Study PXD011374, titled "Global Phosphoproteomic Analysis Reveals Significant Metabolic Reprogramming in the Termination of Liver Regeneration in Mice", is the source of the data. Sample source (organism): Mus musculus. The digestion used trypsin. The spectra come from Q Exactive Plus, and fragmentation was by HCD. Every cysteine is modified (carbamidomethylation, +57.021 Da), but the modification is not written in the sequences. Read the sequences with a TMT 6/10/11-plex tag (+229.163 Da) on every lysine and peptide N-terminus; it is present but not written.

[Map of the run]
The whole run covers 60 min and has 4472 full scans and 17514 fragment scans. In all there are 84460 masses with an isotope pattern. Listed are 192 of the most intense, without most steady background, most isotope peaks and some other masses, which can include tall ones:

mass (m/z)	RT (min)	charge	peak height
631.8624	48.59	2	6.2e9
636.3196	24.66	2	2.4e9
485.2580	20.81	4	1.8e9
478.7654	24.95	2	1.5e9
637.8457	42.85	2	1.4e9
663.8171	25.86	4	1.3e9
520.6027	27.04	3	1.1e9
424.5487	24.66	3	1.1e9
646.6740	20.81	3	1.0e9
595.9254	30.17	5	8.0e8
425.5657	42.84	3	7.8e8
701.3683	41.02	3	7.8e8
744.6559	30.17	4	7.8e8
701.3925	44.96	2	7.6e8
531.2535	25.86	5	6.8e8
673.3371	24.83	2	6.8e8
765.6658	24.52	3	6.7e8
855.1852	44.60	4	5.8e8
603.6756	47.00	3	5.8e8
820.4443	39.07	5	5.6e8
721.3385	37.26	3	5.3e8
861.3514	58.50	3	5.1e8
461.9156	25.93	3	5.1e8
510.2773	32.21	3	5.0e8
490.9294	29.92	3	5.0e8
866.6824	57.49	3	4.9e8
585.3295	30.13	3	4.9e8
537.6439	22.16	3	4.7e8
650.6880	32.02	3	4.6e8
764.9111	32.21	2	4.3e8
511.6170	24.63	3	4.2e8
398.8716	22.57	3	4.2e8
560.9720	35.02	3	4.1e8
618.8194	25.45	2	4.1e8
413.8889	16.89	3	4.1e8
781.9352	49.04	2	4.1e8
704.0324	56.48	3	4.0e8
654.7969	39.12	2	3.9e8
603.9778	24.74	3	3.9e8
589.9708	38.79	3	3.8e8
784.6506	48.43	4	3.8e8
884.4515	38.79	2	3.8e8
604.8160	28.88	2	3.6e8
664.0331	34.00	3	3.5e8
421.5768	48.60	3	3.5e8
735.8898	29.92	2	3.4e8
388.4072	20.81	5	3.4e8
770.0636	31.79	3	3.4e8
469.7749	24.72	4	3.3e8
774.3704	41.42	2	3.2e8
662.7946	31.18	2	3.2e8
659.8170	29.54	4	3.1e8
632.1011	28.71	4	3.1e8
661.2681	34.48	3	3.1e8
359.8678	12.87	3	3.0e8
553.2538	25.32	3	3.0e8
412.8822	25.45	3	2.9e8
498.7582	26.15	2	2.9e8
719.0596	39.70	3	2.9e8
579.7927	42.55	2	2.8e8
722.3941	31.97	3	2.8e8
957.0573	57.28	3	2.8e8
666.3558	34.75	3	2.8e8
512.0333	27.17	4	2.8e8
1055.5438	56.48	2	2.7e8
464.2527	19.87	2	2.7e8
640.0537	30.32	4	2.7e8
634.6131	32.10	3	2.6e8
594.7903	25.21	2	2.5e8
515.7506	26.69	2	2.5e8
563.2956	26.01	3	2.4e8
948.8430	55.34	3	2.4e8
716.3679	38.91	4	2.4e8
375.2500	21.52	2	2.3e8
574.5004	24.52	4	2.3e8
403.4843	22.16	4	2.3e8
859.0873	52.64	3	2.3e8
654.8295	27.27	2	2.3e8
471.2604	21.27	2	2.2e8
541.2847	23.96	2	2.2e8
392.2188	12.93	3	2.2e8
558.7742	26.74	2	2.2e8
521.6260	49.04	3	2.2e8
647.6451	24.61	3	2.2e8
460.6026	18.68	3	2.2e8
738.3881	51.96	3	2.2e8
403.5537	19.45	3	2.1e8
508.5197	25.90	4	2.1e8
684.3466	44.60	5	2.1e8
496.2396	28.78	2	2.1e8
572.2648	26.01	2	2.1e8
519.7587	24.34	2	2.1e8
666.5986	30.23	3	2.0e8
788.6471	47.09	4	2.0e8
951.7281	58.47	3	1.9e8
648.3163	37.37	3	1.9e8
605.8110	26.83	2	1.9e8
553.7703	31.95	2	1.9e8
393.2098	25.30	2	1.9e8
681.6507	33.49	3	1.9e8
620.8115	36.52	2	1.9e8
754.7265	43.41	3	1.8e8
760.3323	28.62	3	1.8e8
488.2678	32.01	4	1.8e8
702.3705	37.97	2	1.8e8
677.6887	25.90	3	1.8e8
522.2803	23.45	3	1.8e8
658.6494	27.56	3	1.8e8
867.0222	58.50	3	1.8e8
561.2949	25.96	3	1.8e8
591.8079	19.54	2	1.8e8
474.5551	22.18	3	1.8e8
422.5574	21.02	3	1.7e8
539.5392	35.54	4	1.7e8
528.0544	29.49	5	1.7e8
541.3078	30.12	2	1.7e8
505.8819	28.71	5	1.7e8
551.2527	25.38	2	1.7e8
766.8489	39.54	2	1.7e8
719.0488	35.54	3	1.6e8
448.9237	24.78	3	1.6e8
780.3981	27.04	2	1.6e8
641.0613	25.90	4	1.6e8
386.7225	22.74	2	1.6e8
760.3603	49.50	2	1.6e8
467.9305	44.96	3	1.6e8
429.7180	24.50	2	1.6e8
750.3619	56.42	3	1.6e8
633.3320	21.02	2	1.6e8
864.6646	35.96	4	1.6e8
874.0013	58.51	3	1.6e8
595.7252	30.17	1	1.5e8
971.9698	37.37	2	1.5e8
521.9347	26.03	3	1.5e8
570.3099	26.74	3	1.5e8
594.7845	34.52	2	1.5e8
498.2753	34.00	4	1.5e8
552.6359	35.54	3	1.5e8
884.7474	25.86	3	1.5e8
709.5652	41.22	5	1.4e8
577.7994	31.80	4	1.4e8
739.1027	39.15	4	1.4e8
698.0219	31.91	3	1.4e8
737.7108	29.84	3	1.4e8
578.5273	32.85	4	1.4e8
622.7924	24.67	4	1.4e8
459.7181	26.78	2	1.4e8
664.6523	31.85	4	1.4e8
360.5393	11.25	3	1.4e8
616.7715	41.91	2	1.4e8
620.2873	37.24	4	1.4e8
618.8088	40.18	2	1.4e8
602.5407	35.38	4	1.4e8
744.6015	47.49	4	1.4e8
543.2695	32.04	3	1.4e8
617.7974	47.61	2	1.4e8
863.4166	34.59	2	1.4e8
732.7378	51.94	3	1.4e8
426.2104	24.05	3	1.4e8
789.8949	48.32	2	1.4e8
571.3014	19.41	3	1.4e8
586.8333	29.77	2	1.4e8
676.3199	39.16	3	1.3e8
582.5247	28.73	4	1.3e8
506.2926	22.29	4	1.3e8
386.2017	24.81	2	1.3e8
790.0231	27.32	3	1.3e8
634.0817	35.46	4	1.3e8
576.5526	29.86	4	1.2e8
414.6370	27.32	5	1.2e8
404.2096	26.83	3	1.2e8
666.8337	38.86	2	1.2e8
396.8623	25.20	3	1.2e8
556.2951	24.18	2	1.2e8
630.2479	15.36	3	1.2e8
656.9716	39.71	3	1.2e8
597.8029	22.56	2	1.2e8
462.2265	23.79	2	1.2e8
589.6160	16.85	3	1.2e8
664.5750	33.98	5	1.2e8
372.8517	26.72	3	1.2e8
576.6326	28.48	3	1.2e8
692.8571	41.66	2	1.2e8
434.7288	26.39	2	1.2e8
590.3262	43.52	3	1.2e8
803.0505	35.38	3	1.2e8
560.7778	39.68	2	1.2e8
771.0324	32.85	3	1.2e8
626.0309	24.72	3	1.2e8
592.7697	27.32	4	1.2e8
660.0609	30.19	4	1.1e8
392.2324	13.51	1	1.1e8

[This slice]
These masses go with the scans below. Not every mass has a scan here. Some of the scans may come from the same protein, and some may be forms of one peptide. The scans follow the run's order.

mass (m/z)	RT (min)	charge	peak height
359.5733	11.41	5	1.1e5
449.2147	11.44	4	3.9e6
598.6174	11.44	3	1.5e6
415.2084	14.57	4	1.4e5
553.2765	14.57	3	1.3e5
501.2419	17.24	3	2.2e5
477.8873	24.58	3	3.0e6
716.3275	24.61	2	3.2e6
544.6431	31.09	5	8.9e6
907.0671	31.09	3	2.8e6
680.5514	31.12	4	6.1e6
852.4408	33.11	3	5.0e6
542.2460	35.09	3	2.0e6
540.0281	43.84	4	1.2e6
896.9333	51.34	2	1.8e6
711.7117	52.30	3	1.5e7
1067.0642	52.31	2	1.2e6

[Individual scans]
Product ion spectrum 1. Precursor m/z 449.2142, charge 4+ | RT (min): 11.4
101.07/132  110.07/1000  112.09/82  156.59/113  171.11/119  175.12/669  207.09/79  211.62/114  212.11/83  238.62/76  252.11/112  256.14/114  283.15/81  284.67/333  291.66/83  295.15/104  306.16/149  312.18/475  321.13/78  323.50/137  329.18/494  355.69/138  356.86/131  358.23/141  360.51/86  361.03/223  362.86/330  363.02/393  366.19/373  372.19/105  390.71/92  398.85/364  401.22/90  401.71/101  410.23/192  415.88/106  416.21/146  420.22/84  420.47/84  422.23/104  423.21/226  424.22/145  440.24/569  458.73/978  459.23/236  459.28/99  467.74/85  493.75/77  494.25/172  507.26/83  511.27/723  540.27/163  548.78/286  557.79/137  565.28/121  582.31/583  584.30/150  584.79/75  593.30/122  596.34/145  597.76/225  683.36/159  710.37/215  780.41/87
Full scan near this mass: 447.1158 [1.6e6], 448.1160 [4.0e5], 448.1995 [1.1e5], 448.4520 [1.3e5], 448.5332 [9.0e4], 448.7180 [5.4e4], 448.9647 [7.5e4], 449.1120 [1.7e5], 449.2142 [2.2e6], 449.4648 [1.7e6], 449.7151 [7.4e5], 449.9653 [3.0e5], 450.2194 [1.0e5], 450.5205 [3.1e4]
Possible sequences:
- QTHNHS(ph)PTAAQHR (prob. 0.99)
From: BUD13 homolog (Bud13, Q8R149)
Annotated peaks: Q immonium 101.07, H immonium 110.07, R-NH3 immonium 112.09, y2++ 156.59, y1 175.12, y3-NH3++ 212.11, internal HN 252.11, y4++ 256.14, b5+++ 283.15, y5++ 291.66, y2-NH3 295.15, y2 312.18, b4++ 355.69, b1 358.23, y7++ 390.71, y3-H2O 422.23, y3-NH3 423.21, b5++ 424.22, y3 440.24, b6-H3PO4++ 458.73, b2 459.28, y9-H3PO4++ 493.75, y4-NH3 494.25, b7-H3PO4++ 507.26, y4 511.27, b8-H3PO4++ 557.79, y5-NH3 565.28, y5 582.31, b9-H3PO4++ 593.30, b3 596.34, b8-H2O++ 597.76, y6 683.36, b4 710.37, y7 780.41

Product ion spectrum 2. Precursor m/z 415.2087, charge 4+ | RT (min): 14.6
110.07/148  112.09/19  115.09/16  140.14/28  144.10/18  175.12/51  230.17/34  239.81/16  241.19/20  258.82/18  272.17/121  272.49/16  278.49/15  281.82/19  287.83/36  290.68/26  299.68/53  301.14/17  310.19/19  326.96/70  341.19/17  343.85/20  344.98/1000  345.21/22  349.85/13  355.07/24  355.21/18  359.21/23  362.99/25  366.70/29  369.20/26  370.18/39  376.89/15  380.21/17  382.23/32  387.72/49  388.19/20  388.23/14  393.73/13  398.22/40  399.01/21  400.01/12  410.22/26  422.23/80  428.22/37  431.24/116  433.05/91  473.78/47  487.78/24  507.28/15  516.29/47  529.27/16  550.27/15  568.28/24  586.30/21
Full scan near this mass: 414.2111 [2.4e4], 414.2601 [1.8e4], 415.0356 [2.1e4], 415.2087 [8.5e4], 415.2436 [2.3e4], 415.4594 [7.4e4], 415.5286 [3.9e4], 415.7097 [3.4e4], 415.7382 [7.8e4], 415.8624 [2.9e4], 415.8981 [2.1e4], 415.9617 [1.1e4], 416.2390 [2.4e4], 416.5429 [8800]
Possible sequences:
- RGHHGSLGTSS(ph)PR (prob. 0.95)
From: BUD13 homolog (Bud13, Q8R149)
Annotated peaks: H immonium 110.07, R-NH3 immonium 112.09, y1 175.12, cleaved tag 230.17, b4+++ 239.81, b5+++ 258.82, y2 272.17, b6+++ 287.83, b3++ 290.68, y3-H3PO4 341.19, b4++ 359.21, b5++ 387.72, b6-H2O++ 422.23, y4-H3PO4 428.22, b6++ 431.24, b7++ 487.78, b8-H2O++ 507.28, b8++ 516.29, y5-H3PO4 529.27, y6-H3PO4 586.30

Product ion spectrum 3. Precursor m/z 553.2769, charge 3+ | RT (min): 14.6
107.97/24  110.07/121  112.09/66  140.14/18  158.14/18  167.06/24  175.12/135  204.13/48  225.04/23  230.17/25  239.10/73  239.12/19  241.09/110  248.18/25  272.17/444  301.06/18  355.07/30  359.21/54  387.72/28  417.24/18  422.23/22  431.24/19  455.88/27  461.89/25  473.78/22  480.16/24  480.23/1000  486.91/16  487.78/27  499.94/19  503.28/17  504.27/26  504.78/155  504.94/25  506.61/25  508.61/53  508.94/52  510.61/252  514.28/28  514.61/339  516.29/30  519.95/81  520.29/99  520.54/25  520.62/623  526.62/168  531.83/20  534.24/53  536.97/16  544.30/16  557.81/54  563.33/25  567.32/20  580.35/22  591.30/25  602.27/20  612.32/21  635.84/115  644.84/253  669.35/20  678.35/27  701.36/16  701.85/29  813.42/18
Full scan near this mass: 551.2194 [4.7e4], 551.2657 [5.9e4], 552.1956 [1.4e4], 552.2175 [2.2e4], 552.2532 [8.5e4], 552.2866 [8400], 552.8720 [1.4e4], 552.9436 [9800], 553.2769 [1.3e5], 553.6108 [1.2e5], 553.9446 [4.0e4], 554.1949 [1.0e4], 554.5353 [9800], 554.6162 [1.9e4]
The same neutral mass as scan 2, at another charge and at about the same time. Shared peaks include that scan's b4++, b5++, b6++, b7++, b8++, y1 and y2.
Possible sequences:
- RGHHGSLGTSS(ph)PR (prob. 0.95)
From: BUD13 homolog (Bud13, Q8R149)
Annotated peaks: H immonium 110.07, R-NH3 immonium 112.09, y1 175.12, cleaved tag 230.17, y2 272.17, b4++ 359.21, b5++ 387.72, b6-H2O++ 422.23, b6++ 431.24, b7++ 487.78, b8++ 516.29, precursor-H3PO4+++ 520.62, b9-H2O++ 557.81, b3 580.35, b11-H3PO4++ 644.84

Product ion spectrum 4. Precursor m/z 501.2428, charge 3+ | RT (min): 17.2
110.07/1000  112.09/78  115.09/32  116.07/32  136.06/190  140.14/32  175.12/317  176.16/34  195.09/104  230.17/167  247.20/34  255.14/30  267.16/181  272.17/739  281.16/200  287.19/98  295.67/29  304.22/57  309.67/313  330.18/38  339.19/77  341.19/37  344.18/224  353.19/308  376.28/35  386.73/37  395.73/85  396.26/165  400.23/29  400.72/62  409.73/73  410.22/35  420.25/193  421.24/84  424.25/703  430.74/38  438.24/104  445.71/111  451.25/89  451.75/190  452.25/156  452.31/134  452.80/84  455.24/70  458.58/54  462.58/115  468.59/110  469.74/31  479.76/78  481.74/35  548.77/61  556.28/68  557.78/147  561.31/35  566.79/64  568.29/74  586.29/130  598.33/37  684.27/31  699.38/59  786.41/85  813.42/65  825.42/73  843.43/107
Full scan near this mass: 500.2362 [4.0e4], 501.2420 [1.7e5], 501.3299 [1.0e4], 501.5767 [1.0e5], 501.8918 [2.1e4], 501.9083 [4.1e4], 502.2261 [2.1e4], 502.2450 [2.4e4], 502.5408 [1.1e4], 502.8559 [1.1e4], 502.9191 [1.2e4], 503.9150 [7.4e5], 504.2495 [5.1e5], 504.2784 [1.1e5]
Relative to scan 2, the neutral mass is about 156.10 Da lighter. Shared peaks include scan 2's y1 and y2. Shifted by that mass, divided by the ion's charge: scan 2's b4++ to 281.16 (b3++ here), b5++ to 309.67 (b4++ here), b6++ to 353.19 (b5++ here), b7++ to 409.73 (b6++ here), b8++ to 438.24 (b7++ here).
Possible sequences:
- GHHGSLGTSS(ph)PR (prob. 0.90)
- GHHGSLGT(ph)SSPR (prob. 0.05)
The peaks do not settle the modification site.
From: BUD13 homolog (Bud13, Q8R149)
Annotated peaks, assuming the first: H immonium 110.07, R-NH3 immonium 112.09, y1 175.12, internal HG 195.09, cleaved tag 230.17, y2-NH3 255.14, y2 272.17, b3++ 281.16, b1 287.19, b4++ 309.67, y3-H3PO4 341.19, b5-H2O++ 344.18, b5++ 353.19, a2 396.26, b6-H2O++ 400.72, b6++ 409.73, b2 424.25, b7++ 438.24, precursor-H3PO4+++ 468.59, b8-H2O++ 479.76, b3 561.31, b10-H3PO4++ 566.79, y6-H3PO4 586.29, y6 684.27, y7-H3PO4 699.38, y8-H3PO4 786.41, y9-H3PO4 843.43

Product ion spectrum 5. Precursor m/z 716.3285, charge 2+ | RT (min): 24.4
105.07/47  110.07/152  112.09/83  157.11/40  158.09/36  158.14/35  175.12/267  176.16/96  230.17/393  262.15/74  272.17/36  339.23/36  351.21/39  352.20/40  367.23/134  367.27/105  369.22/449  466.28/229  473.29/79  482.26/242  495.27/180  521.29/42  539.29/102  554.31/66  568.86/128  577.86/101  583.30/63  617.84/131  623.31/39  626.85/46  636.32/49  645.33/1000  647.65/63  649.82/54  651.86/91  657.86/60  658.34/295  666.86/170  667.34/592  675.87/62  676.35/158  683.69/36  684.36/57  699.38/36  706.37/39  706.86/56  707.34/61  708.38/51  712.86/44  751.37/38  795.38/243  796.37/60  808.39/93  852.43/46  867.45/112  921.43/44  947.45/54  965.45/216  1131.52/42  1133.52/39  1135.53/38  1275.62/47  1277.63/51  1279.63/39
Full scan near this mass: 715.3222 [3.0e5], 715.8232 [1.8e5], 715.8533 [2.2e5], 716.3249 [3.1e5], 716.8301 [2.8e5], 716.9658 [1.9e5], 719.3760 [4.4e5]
Possible sequences:
- HDTPDTS(ph)PPR (prob. 0.95)
From: BUD13 homolog (Bud13, Q8R149)
Annotated peaks: H immonium 110.07, R-NH3 immonium 112.09, y1-H2O 157.11, y1-NH3 158.09, y1 175.12, cleaved tag 230.17, y2 272.17, a1 339.23, y3-H2O 351.21, y3-NH3 352.20, b1 367.23, y3 369.22, b2 482.26, y5-H3PO4 539.29, b3 583.30, precursor-H3PO4++ 667.34, y7-H3PO4 751.37, b5 795.38, y8-H3PO4 852.43, b7-H3PO4 965.45

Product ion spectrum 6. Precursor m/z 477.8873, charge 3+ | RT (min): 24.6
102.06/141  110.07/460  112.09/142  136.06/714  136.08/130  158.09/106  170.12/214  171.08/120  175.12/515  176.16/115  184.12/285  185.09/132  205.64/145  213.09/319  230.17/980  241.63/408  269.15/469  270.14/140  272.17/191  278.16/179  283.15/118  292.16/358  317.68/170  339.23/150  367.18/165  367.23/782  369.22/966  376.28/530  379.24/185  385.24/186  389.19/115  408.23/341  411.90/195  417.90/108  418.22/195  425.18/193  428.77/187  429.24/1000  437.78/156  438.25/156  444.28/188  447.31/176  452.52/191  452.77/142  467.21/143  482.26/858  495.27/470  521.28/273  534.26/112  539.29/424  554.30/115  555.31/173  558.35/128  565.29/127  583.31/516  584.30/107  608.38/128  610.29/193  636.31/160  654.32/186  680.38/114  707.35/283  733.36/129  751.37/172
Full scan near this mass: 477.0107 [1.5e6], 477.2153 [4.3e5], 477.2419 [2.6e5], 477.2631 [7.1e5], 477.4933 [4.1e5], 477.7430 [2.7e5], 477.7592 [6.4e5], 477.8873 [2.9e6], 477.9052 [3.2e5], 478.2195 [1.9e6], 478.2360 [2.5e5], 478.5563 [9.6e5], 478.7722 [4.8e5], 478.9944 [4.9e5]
The same neutral mass as scan 5, in a different charge state and at about the same time. The peaks in common include scan 5's b1, b2, y1, y2 and y3.
Possible sequences:
- HDTPDTS(ph)PPR (prob. 0.98)
From: BUD13 homolog (Bud13, Q8R149)
Annotated peaks: H immonium 110.07, R-NH3 immonium 112.09, y1-NH3 158.09, y1 175.12, b1++ 184.12, internal PD-CO 185.09, internal PD 213.09, cleaved tag 230.17, b2++ 241.63, y2 272.17, b3-H2O++ 283.15, b3++ 292.16, a1 339.23, b1 367.23, y3 369.22, b5-H2O++ 389.19, y7++ 425.18, y4-H3PO4 438.25, b2 482.26, a3 555.31, b3-H2O 565.29, y6-H3PO4 654.32, y7-H3PO4 751.37

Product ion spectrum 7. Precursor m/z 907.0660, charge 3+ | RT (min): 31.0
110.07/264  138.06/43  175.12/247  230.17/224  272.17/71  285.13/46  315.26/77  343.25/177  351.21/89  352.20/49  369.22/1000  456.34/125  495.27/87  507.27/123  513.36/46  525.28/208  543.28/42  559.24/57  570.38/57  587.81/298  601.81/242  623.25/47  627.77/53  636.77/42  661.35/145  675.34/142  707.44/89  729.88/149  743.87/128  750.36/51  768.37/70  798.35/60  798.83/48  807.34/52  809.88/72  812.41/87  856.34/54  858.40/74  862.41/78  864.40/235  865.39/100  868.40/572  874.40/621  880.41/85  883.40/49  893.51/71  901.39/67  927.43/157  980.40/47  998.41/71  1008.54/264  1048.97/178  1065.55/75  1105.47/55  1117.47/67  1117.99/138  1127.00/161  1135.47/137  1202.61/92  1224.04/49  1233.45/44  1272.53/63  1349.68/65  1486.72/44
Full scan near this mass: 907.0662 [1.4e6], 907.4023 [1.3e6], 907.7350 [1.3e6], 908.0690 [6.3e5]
Possible sequences:
- LLGGHGEDGHFHHDDQDSS(ph)PPR (prob. 0.95)
From: BUD13 homolog (Bud13, Q8R149)
Annotated peaks: H immonium 110.07, y1 175.12, cleaved tag 230.17, y2 272.17, internal HF 285.13, a1 315.26, b1 343.25, y3-H2O 351.21, y3-NH3 352.20, y3 369.22, b2 456.34, b3 513.36, y5-H3PO4 525.28, b4 570.38, b10++ 601.81, y5 623.25, y11-H3PO4++ 636.77, b11++ 675.34, b5 707.44, b12++ 743.87, y7-H3PO4 768.37, y14-H3PO4++ 807.34, b13++ 812.41, y14++ 856.34, precursor-H3PO4+++ 874.40, y8-H3PO4 883.40, b7 893.51, precursor-NH3+++ 901.39, b15++ 927.43, y9-H3PO4 998.41, b8 1008.54, b17++ 1048.97, b9 1065.55, b19-H3PO4++ 1127.00, y10-H3PO4 1135.47, b10 1202.61, b21-H3PO4++ 1224.04, y10 1233.45, y11-H3PO4 1272.53, b11 1349.68

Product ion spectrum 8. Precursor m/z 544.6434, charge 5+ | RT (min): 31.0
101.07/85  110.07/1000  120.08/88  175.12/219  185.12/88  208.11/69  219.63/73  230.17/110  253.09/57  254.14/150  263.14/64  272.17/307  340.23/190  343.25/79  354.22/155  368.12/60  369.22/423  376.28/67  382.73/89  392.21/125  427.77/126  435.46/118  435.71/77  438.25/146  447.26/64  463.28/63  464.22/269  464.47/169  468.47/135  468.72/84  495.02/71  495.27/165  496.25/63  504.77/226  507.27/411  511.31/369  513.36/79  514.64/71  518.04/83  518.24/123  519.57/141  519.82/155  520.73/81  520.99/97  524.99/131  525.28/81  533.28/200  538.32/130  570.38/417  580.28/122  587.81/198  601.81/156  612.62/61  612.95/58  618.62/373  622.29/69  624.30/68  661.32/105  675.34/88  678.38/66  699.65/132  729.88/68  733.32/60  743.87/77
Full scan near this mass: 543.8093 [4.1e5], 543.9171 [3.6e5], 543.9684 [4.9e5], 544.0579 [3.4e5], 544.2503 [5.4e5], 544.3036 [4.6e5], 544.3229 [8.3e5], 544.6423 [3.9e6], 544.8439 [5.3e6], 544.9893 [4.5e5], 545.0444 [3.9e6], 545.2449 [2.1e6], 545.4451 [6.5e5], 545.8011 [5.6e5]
Same neutral mass as scan 7, at another charge and at about the same time. Shared peaks include that scan's b3, b4, b10++, b11++, b12++, y1, y2 and y3.
Possible sequences:
- LLGGHGEDGHFHHDDQDSS(ph)PPR (prob. 0.98)
From: BUD13 homolog (Bud13, Q8R149)
Annotated peaks: Q immonium 101.07, H immonium 110.07, F immonium 120.08, y1 175.12, y3++ 185.12, y4-H3PO4++ 219.63, cleaved tag 230.17, internal HD 253.09, y5-H3PO4++ 263.14, y2 272.17, b1 343.25, b5++ 354.22, internal HDD 368.12, y3 369.22, b6++ 382.73, y4-H3PO4 438.25, b7++ 447.26, b12+++ 496.25, b8++ 504.77, b3 513.36, y5-H3PO4 525.28, b9++ 533.28, b4 570.38, b14+++ 580.28, b10++ 601.81, b15+++ 618.62, b11++ 675.34, b17+++ 699.65, b12++ 743.87

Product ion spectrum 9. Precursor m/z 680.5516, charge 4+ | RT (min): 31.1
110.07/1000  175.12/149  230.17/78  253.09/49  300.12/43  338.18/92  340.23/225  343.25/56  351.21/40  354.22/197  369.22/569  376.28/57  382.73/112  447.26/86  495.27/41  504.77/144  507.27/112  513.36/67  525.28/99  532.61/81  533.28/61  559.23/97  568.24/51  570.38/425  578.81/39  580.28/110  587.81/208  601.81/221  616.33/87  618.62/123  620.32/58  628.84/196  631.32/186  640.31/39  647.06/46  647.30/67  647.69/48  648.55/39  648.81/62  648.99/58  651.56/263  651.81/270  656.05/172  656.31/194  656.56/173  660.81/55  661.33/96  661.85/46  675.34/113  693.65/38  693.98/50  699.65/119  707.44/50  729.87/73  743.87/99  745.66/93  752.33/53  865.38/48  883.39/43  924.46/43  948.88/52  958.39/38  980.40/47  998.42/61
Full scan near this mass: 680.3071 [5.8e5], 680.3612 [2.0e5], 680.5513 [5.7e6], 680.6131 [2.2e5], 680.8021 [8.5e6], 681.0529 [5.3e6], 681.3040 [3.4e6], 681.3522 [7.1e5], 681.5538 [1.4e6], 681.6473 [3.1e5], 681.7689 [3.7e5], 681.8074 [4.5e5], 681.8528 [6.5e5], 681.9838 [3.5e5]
Same neutral mass as scan 7, in a different charge state and at about the same time. The peaks in common include scan 7's b3, b4, b5, b10++, b11++, b12++, y1 and y3.
Possible sequences:
- LLGGHGEDGHFHHDDQDSS(ph)PPR (prob. 0.90)
- LLGGHGEDGHFHHDDQDS(ph)SPPR (prob. 0.10)
The peaks do not settle the modification site.
From: BUD13 homolog (Bud13, Q8R149)
Annotated peaks, assuming the first: H immonium 110.07, y1 175.12, cleaved tag 230.17, internal HD 253.09, b1 343.25, y3-H2O 351.21, b5++ 354.22, y3 369.22, b6++ 382.73, b7++ 447.26, b8++ 504.77, b3 513.36, y5-H3PO4 525.28, b9++ 533.28, y10-H3PO4++ 568.24, b4 570.38, b14+++ 580.28, b10++ 601.81, b15+++ 618.62, y6-H3PO4 640.31, precursor-H3PO4++++ 656.05, precursor-H3PO4++++ isotope 656.31, precursor-H3PO4++++ 2nd isotope 656.56, b11++ 675.34, b17+++ 699.65, b5 707.44, b12++ 743.87, y8-H3PO4 883.39, y9-H3PO4 998.42

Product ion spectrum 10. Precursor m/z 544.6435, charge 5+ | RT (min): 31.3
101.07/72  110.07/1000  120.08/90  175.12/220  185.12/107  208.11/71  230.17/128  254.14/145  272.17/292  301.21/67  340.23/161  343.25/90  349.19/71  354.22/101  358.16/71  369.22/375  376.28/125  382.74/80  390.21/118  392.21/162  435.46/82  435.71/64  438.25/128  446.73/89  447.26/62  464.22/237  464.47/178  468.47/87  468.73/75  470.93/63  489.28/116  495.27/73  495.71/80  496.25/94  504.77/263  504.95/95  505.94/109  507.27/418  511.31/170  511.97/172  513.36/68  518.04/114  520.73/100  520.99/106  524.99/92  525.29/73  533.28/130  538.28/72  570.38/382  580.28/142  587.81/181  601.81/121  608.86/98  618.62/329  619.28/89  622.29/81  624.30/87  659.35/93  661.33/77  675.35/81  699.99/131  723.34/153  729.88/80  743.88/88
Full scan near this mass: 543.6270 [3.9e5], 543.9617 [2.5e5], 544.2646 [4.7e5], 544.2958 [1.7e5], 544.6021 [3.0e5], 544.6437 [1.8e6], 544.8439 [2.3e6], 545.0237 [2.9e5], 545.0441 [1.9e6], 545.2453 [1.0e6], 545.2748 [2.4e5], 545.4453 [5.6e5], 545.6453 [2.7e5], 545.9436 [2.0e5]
The same precursor as scan 8 and at about the same time. The peaks in common include scan 8's b12++, b12+++, b14+++, b15+++, y1, y2, y3 and y3++.
Possible sequences:
- LLGGHGEDGHFHHDDQDSS(ph)PPR (prob. 0.95)
From: BUD13 homolog (Bud13, Q8R149)
Annotated peaks: Q immonium 101.07, H immonium 110.07, F immonium 120.08, y1 175.12, y3++ 185.12, cleaved tag 230.17, y2 272.17, b1 343.25, b5++ 354.22, y3 369.22, b6++ 382.74, y4-H3PO4 438.25, b7++ 447.26, b12+++ 496.25, b8++ 504.77, b3 513.36, b9++ 533.28, b4 570.38, b14+++ 580.28, b10++ 601.81, b15+++ 618.62, b11++ 675.35, b12++ 743.88

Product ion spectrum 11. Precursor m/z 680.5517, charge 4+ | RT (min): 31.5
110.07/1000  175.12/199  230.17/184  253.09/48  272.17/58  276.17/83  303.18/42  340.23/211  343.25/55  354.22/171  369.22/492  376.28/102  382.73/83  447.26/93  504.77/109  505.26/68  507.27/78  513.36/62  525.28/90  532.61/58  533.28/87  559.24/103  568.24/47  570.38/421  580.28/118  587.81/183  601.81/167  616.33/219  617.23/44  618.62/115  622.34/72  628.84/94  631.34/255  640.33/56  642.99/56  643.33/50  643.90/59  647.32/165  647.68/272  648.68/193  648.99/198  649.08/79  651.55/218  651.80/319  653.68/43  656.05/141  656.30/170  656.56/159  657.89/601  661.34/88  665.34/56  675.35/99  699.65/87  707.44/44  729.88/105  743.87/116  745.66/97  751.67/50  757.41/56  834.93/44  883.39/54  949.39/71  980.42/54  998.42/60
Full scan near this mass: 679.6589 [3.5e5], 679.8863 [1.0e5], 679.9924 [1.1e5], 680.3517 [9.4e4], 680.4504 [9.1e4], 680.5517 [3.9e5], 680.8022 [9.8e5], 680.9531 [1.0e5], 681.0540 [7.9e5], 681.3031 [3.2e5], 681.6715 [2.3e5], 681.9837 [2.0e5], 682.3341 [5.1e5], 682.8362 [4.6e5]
The same precursor as scan 9 and at about the same time. Shared peaks include that scan's b10++, b11++, b12++, b14+++, b15+++, b17+++, y1 and y3.
Possible sequences:
- LLGGHGEDGHFHHDDQDSS(ph)PPR (prob. 0.85)
- LLGGHGEDGHFHHDDQDS(ph)SPPR (prob. 0.15)
The peaks do not settle the modification site.
From: BUD13 homolog (Bud13, Q8R149)
Annotated peaks, assuming the first: H immonium 110.07, y1 175.12, cleaved tag 230.17, internal HD 253.09, y2 272.17, b1 343.25, b5++ 354.22, y3 369.22, b6++ 382.73, b7++ 447.26, b8++ 504.77, b3 513.36, y5-H3PO4 525.28, b9++ 533.28, y10-H3PO4++ 568.24, b4 570.38, b14+++ 580.28, b10++ 601.81, y10++ 617.23, b15+++ 618.62, precursor-H3PO4++++ 656.05, precursor-H3PO4++++ isotope 656.30, precursor-H3PO4++++ 2nd isotope 656.56, b11++ 675.35, b17+++ 699.65, b5 707.44, b12++ 743.87, y8-H3PO4 883.39, y9-H3PO4 998.42

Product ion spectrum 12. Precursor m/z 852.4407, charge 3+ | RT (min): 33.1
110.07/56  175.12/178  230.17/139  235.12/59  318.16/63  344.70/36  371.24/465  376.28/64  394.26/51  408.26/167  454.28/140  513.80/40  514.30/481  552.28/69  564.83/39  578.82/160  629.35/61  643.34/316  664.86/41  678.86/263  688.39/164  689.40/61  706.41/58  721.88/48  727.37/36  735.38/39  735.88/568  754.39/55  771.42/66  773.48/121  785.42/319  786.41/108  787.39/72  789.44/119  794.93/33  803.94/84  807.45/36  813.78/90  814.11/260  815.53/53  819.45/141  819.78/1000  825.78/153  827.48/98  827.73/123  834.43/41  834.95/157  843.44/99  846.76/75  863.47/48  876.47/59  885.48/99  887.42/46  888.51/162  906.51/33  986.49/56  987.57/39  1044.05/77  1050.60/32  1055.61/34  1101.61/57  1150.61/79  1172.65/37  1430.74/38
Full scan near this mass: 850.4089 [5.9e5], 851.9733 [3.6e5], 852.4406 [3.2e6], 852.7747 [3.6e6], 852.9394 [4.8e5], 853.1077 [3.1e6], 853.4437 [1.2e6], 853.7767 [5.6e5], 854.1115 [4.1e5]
Possible sequences:
- KNNPDEEANVVTPHT(ph)PVR (prob. 0.99)
From: Retinoblastoma-associated protein (Rb1, P13405)
Annotated peaks: H immonium 110.07, y1 175.12, cleaved tag 230.17, internal PH 235.12, y6-H3PO4++ 344.70, y3 371.24, b3++ 408.26, y4-H3PO4 454.28, b5++ 514.30, b6++ 578.82, b7++ 643.34, b8++ 678.86, y6-H3PO4 688.39, b9-NH3++ 727.37, b9++ 735.88, b10++ 785.42, y7-H3PO4 789.44, precursor-H3PO4+++ 819.78, b11++ 834.95, precursor-NH3+++ 846.76, b12-H2O++ 876.47, b12++ 885.48, y7 887.42, y8-H3PO4 888.51, y8 986.49, y9-H3PO4 987.57, b15-H3PO4++ 1044.05, y10-H3PO4 1101.61, y11-H3PO4 1172.65, y13-H3PO4 1430.74

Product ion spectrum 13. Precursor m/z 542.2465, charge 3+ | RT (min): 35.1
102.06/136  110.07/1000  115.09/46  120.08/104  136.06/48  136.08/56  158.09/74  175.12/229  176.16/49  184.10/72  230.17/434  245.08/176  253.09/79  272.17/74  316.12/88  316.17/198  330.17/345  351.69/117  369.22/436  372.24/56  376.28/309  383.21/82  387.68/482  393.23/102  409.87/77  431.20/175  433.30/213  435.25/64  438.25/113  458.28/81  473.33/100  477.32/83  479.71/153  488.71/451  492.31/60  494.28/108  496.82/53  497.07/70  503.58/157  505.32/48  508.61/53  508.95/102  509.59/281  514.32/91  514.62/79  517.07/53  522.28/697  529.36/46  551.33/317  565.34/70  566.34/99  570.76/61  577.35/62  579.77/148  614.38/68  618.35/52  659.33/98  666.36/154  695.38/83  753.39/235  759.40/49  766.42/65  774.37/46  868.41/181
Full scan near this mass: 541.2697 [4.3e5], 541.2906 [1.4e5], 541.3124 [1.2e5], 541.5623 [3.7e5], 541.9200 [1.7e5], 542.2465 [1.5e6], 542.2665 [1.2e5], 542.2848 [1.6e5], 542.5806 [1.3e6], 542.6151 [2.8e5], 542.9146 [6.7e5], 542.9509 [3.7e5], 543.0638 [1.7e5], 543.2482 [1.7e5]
Possible sequences:
- YEHDSDLS(ph)PPR (prob. 0.99)
From: BUD13 homolog (Bud13, Q8R149)
Annotated peaks: E immonium 102.06, H immonium 110.07, Y immonium 136.08, y1-NH3 158.09, y1 175.12, cleaved tag 230.17, internal HD 253.09, y2 272.17, b3++ 330.17, y3 369.22, b4++ 387.68, b1 393.23, b5++ 431.20, y4-H3PO4 438.25, b6-H2O++ 479.71, b6++ 488.71, a2 494.28, precursor-H3PO4+++ 509.59, b2 522.28, y5-H3PO4 551.33, b8-H3PO4++ 579.77, b3 659.33, y6-H3PO4 666.36, y7-H3PO4 753.39, b4 774.37, y8-H3PO4 868.41

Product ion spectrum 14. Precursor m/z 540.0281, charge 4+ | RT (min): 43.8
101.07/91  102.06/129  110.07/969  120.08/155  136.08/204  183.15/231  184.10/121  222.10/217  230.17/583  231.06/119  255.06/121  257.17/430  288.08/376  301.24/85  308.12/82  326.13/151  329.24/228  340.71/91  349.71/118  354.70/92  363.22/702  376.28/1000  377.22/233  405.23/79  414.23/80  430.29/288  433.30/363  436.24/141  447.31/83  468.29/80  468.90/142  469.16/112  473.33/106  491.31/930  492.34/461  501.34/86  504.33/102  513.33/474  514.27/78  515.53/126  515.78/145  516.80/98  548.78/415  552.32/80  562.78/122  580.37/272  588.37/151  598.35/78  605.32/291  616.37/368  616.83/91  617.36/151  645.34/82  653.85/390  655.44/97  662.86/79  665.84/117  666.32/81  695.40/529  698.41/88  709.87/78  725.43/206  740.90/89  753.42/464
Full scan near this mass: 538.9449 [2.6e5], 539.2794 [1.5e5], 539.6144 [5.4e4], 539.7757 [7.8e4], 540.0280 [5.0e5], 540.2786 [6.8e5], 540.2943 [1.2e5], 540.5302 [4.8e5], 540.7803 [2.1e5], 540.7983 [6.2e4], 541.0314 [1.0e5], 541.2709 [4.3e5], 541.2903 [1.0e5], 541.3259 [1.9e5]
Possible sequences:
- VTWHPLS(ph)AEEGQHK (prob. 0.99)
From: Collagen alpha-1(XIV) chain (Col14a1, Q80X19)
Annotated peaks: Q immonium 101.07, E immonium 102.06, H immonium 110.07, cleaved tag 230.17, y2++ 257.17, a1 301.24, b1 329.24, y4++ 349.71, y1 376.28, b4++ 377.22, y5-H2O++ 405.23, y5++ 414.23, b2 430.29, y10+++ 468.90, y2 513.33, y7++ 514.27, precursor-H3PO4++++ 515.53, precursor-H3PO4++++ isotope 515.78, b7-H3PO4++ 516.80, y8-H3PO4++ 548.78, b8-H3PO4++ 552.32, a3 588.37, b3-H2O 598.35, y9-H3PO4++ 605.32, b3 616.37, b9-H3PO4++ 616.83, y10-H3PO4++ 653.85, y4 698.41, b11-H3PO4++ 709.87, a4 725.43, b4 753.42

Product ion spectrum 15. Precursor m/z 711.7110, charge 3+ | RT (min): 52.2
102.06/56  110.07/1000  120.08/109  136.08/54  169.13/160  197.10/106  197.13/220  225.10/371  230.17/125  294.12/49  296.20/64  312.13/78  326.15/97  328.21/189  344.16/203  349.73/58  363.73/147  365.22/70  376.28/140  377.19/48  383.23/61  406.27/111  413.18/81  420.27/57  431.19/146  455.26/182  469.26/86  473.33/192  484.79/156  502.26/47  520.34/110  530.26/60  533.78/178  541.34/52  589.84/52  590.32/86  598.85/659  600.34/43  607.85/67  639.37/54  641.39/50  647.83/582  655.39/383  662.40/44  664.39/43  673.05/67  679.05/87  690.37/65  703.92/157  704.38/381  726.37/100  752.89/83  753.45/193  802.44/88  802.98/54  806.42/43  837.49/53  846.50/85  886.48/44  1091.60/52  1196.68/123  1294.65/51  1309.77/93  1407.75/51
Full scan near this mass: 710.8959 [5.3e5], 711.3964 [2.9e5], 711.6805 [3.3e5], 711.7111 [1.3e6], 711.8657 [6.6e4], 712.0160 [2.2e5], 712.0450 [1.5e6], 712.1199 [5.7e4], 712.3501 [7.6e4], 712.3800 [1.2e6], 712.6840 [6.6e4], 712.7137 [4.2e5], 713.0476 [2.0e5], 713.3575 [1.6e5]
Possible sequences:
- SRLS(ph)AIEIDIPVVSHST (prob. 0.75)
- S(ph)RLSAIEIDIPVVSHST (prob. 0.25)
The peaks do not settle the modification site.
From: Claudin-12 (Cldn12, Q9ET43)
Annotated peaks, assuming the first: y1-H2O 102.06, H immonium 110.07, internal PV-CO 169.13, internal SH-CO 197.10, internal PV 197.13, internal SH 225.10, cleaved tag 230.17, internal SHS-H2O 294.12, internal PVV 296.20, internal SHS 312.13, y3-H2O 326.15, b4-H3PO4++ 328.21, y3 344.16, b5-H3PO4++ 363.73, b4++ 377.19, internal PVVS 383.23, y4-H2O 413.18, b6-H3PO4++ 420.27, y4 431.19, b6++ 469.26, b7-H3PO4++ 484.79, y5 530.26, b7++ 533.78, b8-H3PO4++ 541.34, b8++ 590.32, b9-H3PO4++ 598.85, b9++ 647.83, b10-H3PO4++ 655.39, precursor-H3PO4+++ 679.05, b11-H3PO4++ 703.92, b10++ 704.38, y7 726.37, b11++ 752.89, b12-H3PO4++ 753.45, b12++ 802.44, b13-H3PO4++ 802.98, b5-H2O 806.42, b14-H3PO4++ 846.50, b14-H2O++ 886.48, b9-H3PO4 1196.68, b9 1294.65, b10-H3PO4 1309.77, b10 1407.75

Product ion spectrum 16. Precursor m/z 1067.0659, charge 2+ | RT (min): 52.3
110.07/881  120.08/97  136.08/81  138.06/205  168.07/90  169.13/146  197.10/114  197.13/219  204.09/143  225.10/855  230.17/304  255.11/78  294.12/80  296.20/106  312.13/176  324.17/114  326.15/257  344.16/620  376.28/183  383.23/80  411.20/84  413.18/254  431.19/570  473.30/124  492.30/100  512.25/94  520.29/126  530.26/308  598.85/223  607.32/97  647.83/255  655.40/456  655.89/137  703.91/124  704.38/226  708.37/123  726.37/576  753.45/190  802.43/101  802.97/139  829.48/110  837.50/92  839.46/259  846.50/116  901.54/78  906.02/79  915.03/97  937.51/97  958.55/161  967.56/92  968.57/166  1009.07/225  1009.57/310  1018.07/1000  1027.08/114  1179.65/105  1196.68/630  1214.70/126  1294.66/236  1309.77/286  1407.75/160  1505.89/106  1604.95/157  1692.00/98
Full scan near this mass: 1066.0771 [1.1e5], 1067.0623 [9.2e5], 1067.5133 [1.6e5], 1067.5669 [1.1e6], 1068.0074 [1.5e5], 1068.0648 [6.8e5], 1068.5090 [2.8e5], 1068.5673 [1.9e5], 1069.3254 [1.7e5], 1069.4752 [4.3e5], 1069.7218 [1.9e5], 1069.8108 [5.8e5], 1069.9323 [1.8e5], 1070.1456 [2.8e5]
Possible sequences:
- SRLS(ph)AIEIDIPVVSHST (prob. 0.98)
From: Claudin-12 (Cldn12, Q9ET43)
Annotated peaks: H immonium 110.07, internal PV-CO 169.13, internal SH-CO 197.10, internal PV 197.13, internal SH 225.10, cleaved tag 230.17, internal SHS-H2O 294.12, internal PVV 296.20, internal SHS 312.13, internal VSH 324.17, y3-H2O 326.15, y3 344.16, internal PVVS 383.23, internal VSHS 411.20, y4-H2O 413.18, y4 431.19, b2 473.30, y5-H2O 512.25, internal PVVSH 520.29, y5 530.26, b9-H3PO4++ 598.85, internal PVVSHS 607.32, b9++ 647.83, b11-H3PO4++ 703.91, b10++ 704.38, y7-H2O 708.37, y7 726.37, b12-H3PO4++ 753.45, b12++ 802.43, y8 839.46, b14-H3PO4++ 846.50, b15-H3PO4++ 915.03, b6 937.51, b16-H3PO4++ 958.55, b7-H3PO4 968.57, precursor-H3PO4++ 1018.07, b9-H3PO4 1196.68, b9 1294.66, b10-H3PO4 1309.77, b10 1407.75, b12-H3PO4 1505.89, b13-H3PO4 1604.95, b14-H3PO4 1692.00

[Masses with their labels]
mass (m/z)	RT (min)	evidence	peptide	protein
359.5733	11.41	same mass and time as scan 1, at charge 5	QTHNHS(ph)PTAAQHR	Bud13
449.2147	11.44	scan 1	QTHNHS(ph)PTAAQHR	Bud13
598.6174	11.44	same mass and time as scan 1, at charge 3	QTHNHS(ph)PTAAQHR	Bud13
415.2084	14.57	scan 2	RGHHGSLGTSS(ph)PR	Bud13
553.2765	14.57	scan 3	RGHHGSLGTSS(ph)PR	Bud13
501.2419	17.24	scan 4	GHHGSLGTSS(ph)PR (site uncertain)	Bud13
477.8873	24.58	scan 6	HDTPDTS(ph)PPR	Bud13
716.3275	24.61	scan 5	HDTPDTS(ph)PPR	Bud13
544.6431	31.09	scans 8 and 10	LLGGHGEDGHFHHDDQDSS(ph)PPR	Bud13
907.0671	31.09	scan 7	LLGGHGEDGHFHHDDQDSS(ph)PPR	Bud13
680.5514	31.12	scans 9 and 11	LLGGHGEDGHFHHDDQDSS(ph)PPR (site uncertain)	Bud13
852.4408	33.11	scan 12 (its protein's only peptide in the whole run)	KNNPDEEANVVTPHT(ph)PVR	Rb1 (rests on one peptide)
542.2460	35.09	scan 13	YEHDSDLS(ph)PPR	Bud13
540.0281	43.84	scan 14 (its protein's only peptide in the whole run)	VTWHPLS(ph)AEEGQHK	Col14a1 (rests on one peptide)
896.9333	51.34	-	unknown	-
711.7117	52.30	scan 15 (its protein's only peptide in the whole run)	SRLS(ph)AIEIDIPVVSHST (site uncertain)	Cldn12 (rests on one peptide)
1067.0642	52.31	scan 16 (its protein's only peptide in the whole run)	SRLS(ph)AIEIDIPVVSHST	Cldn12 (rests on one peptide)

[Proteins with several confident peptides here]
- Scans 1, 2, 3, 4, 5, 6, 7, 8, 9, 10, 11 and 13: 6 peptides of BUD13 homolog (Bud13, Q8R149). These scans cover residues 104-125, 129-138, 254-279 and 337-347 of its 637 residues.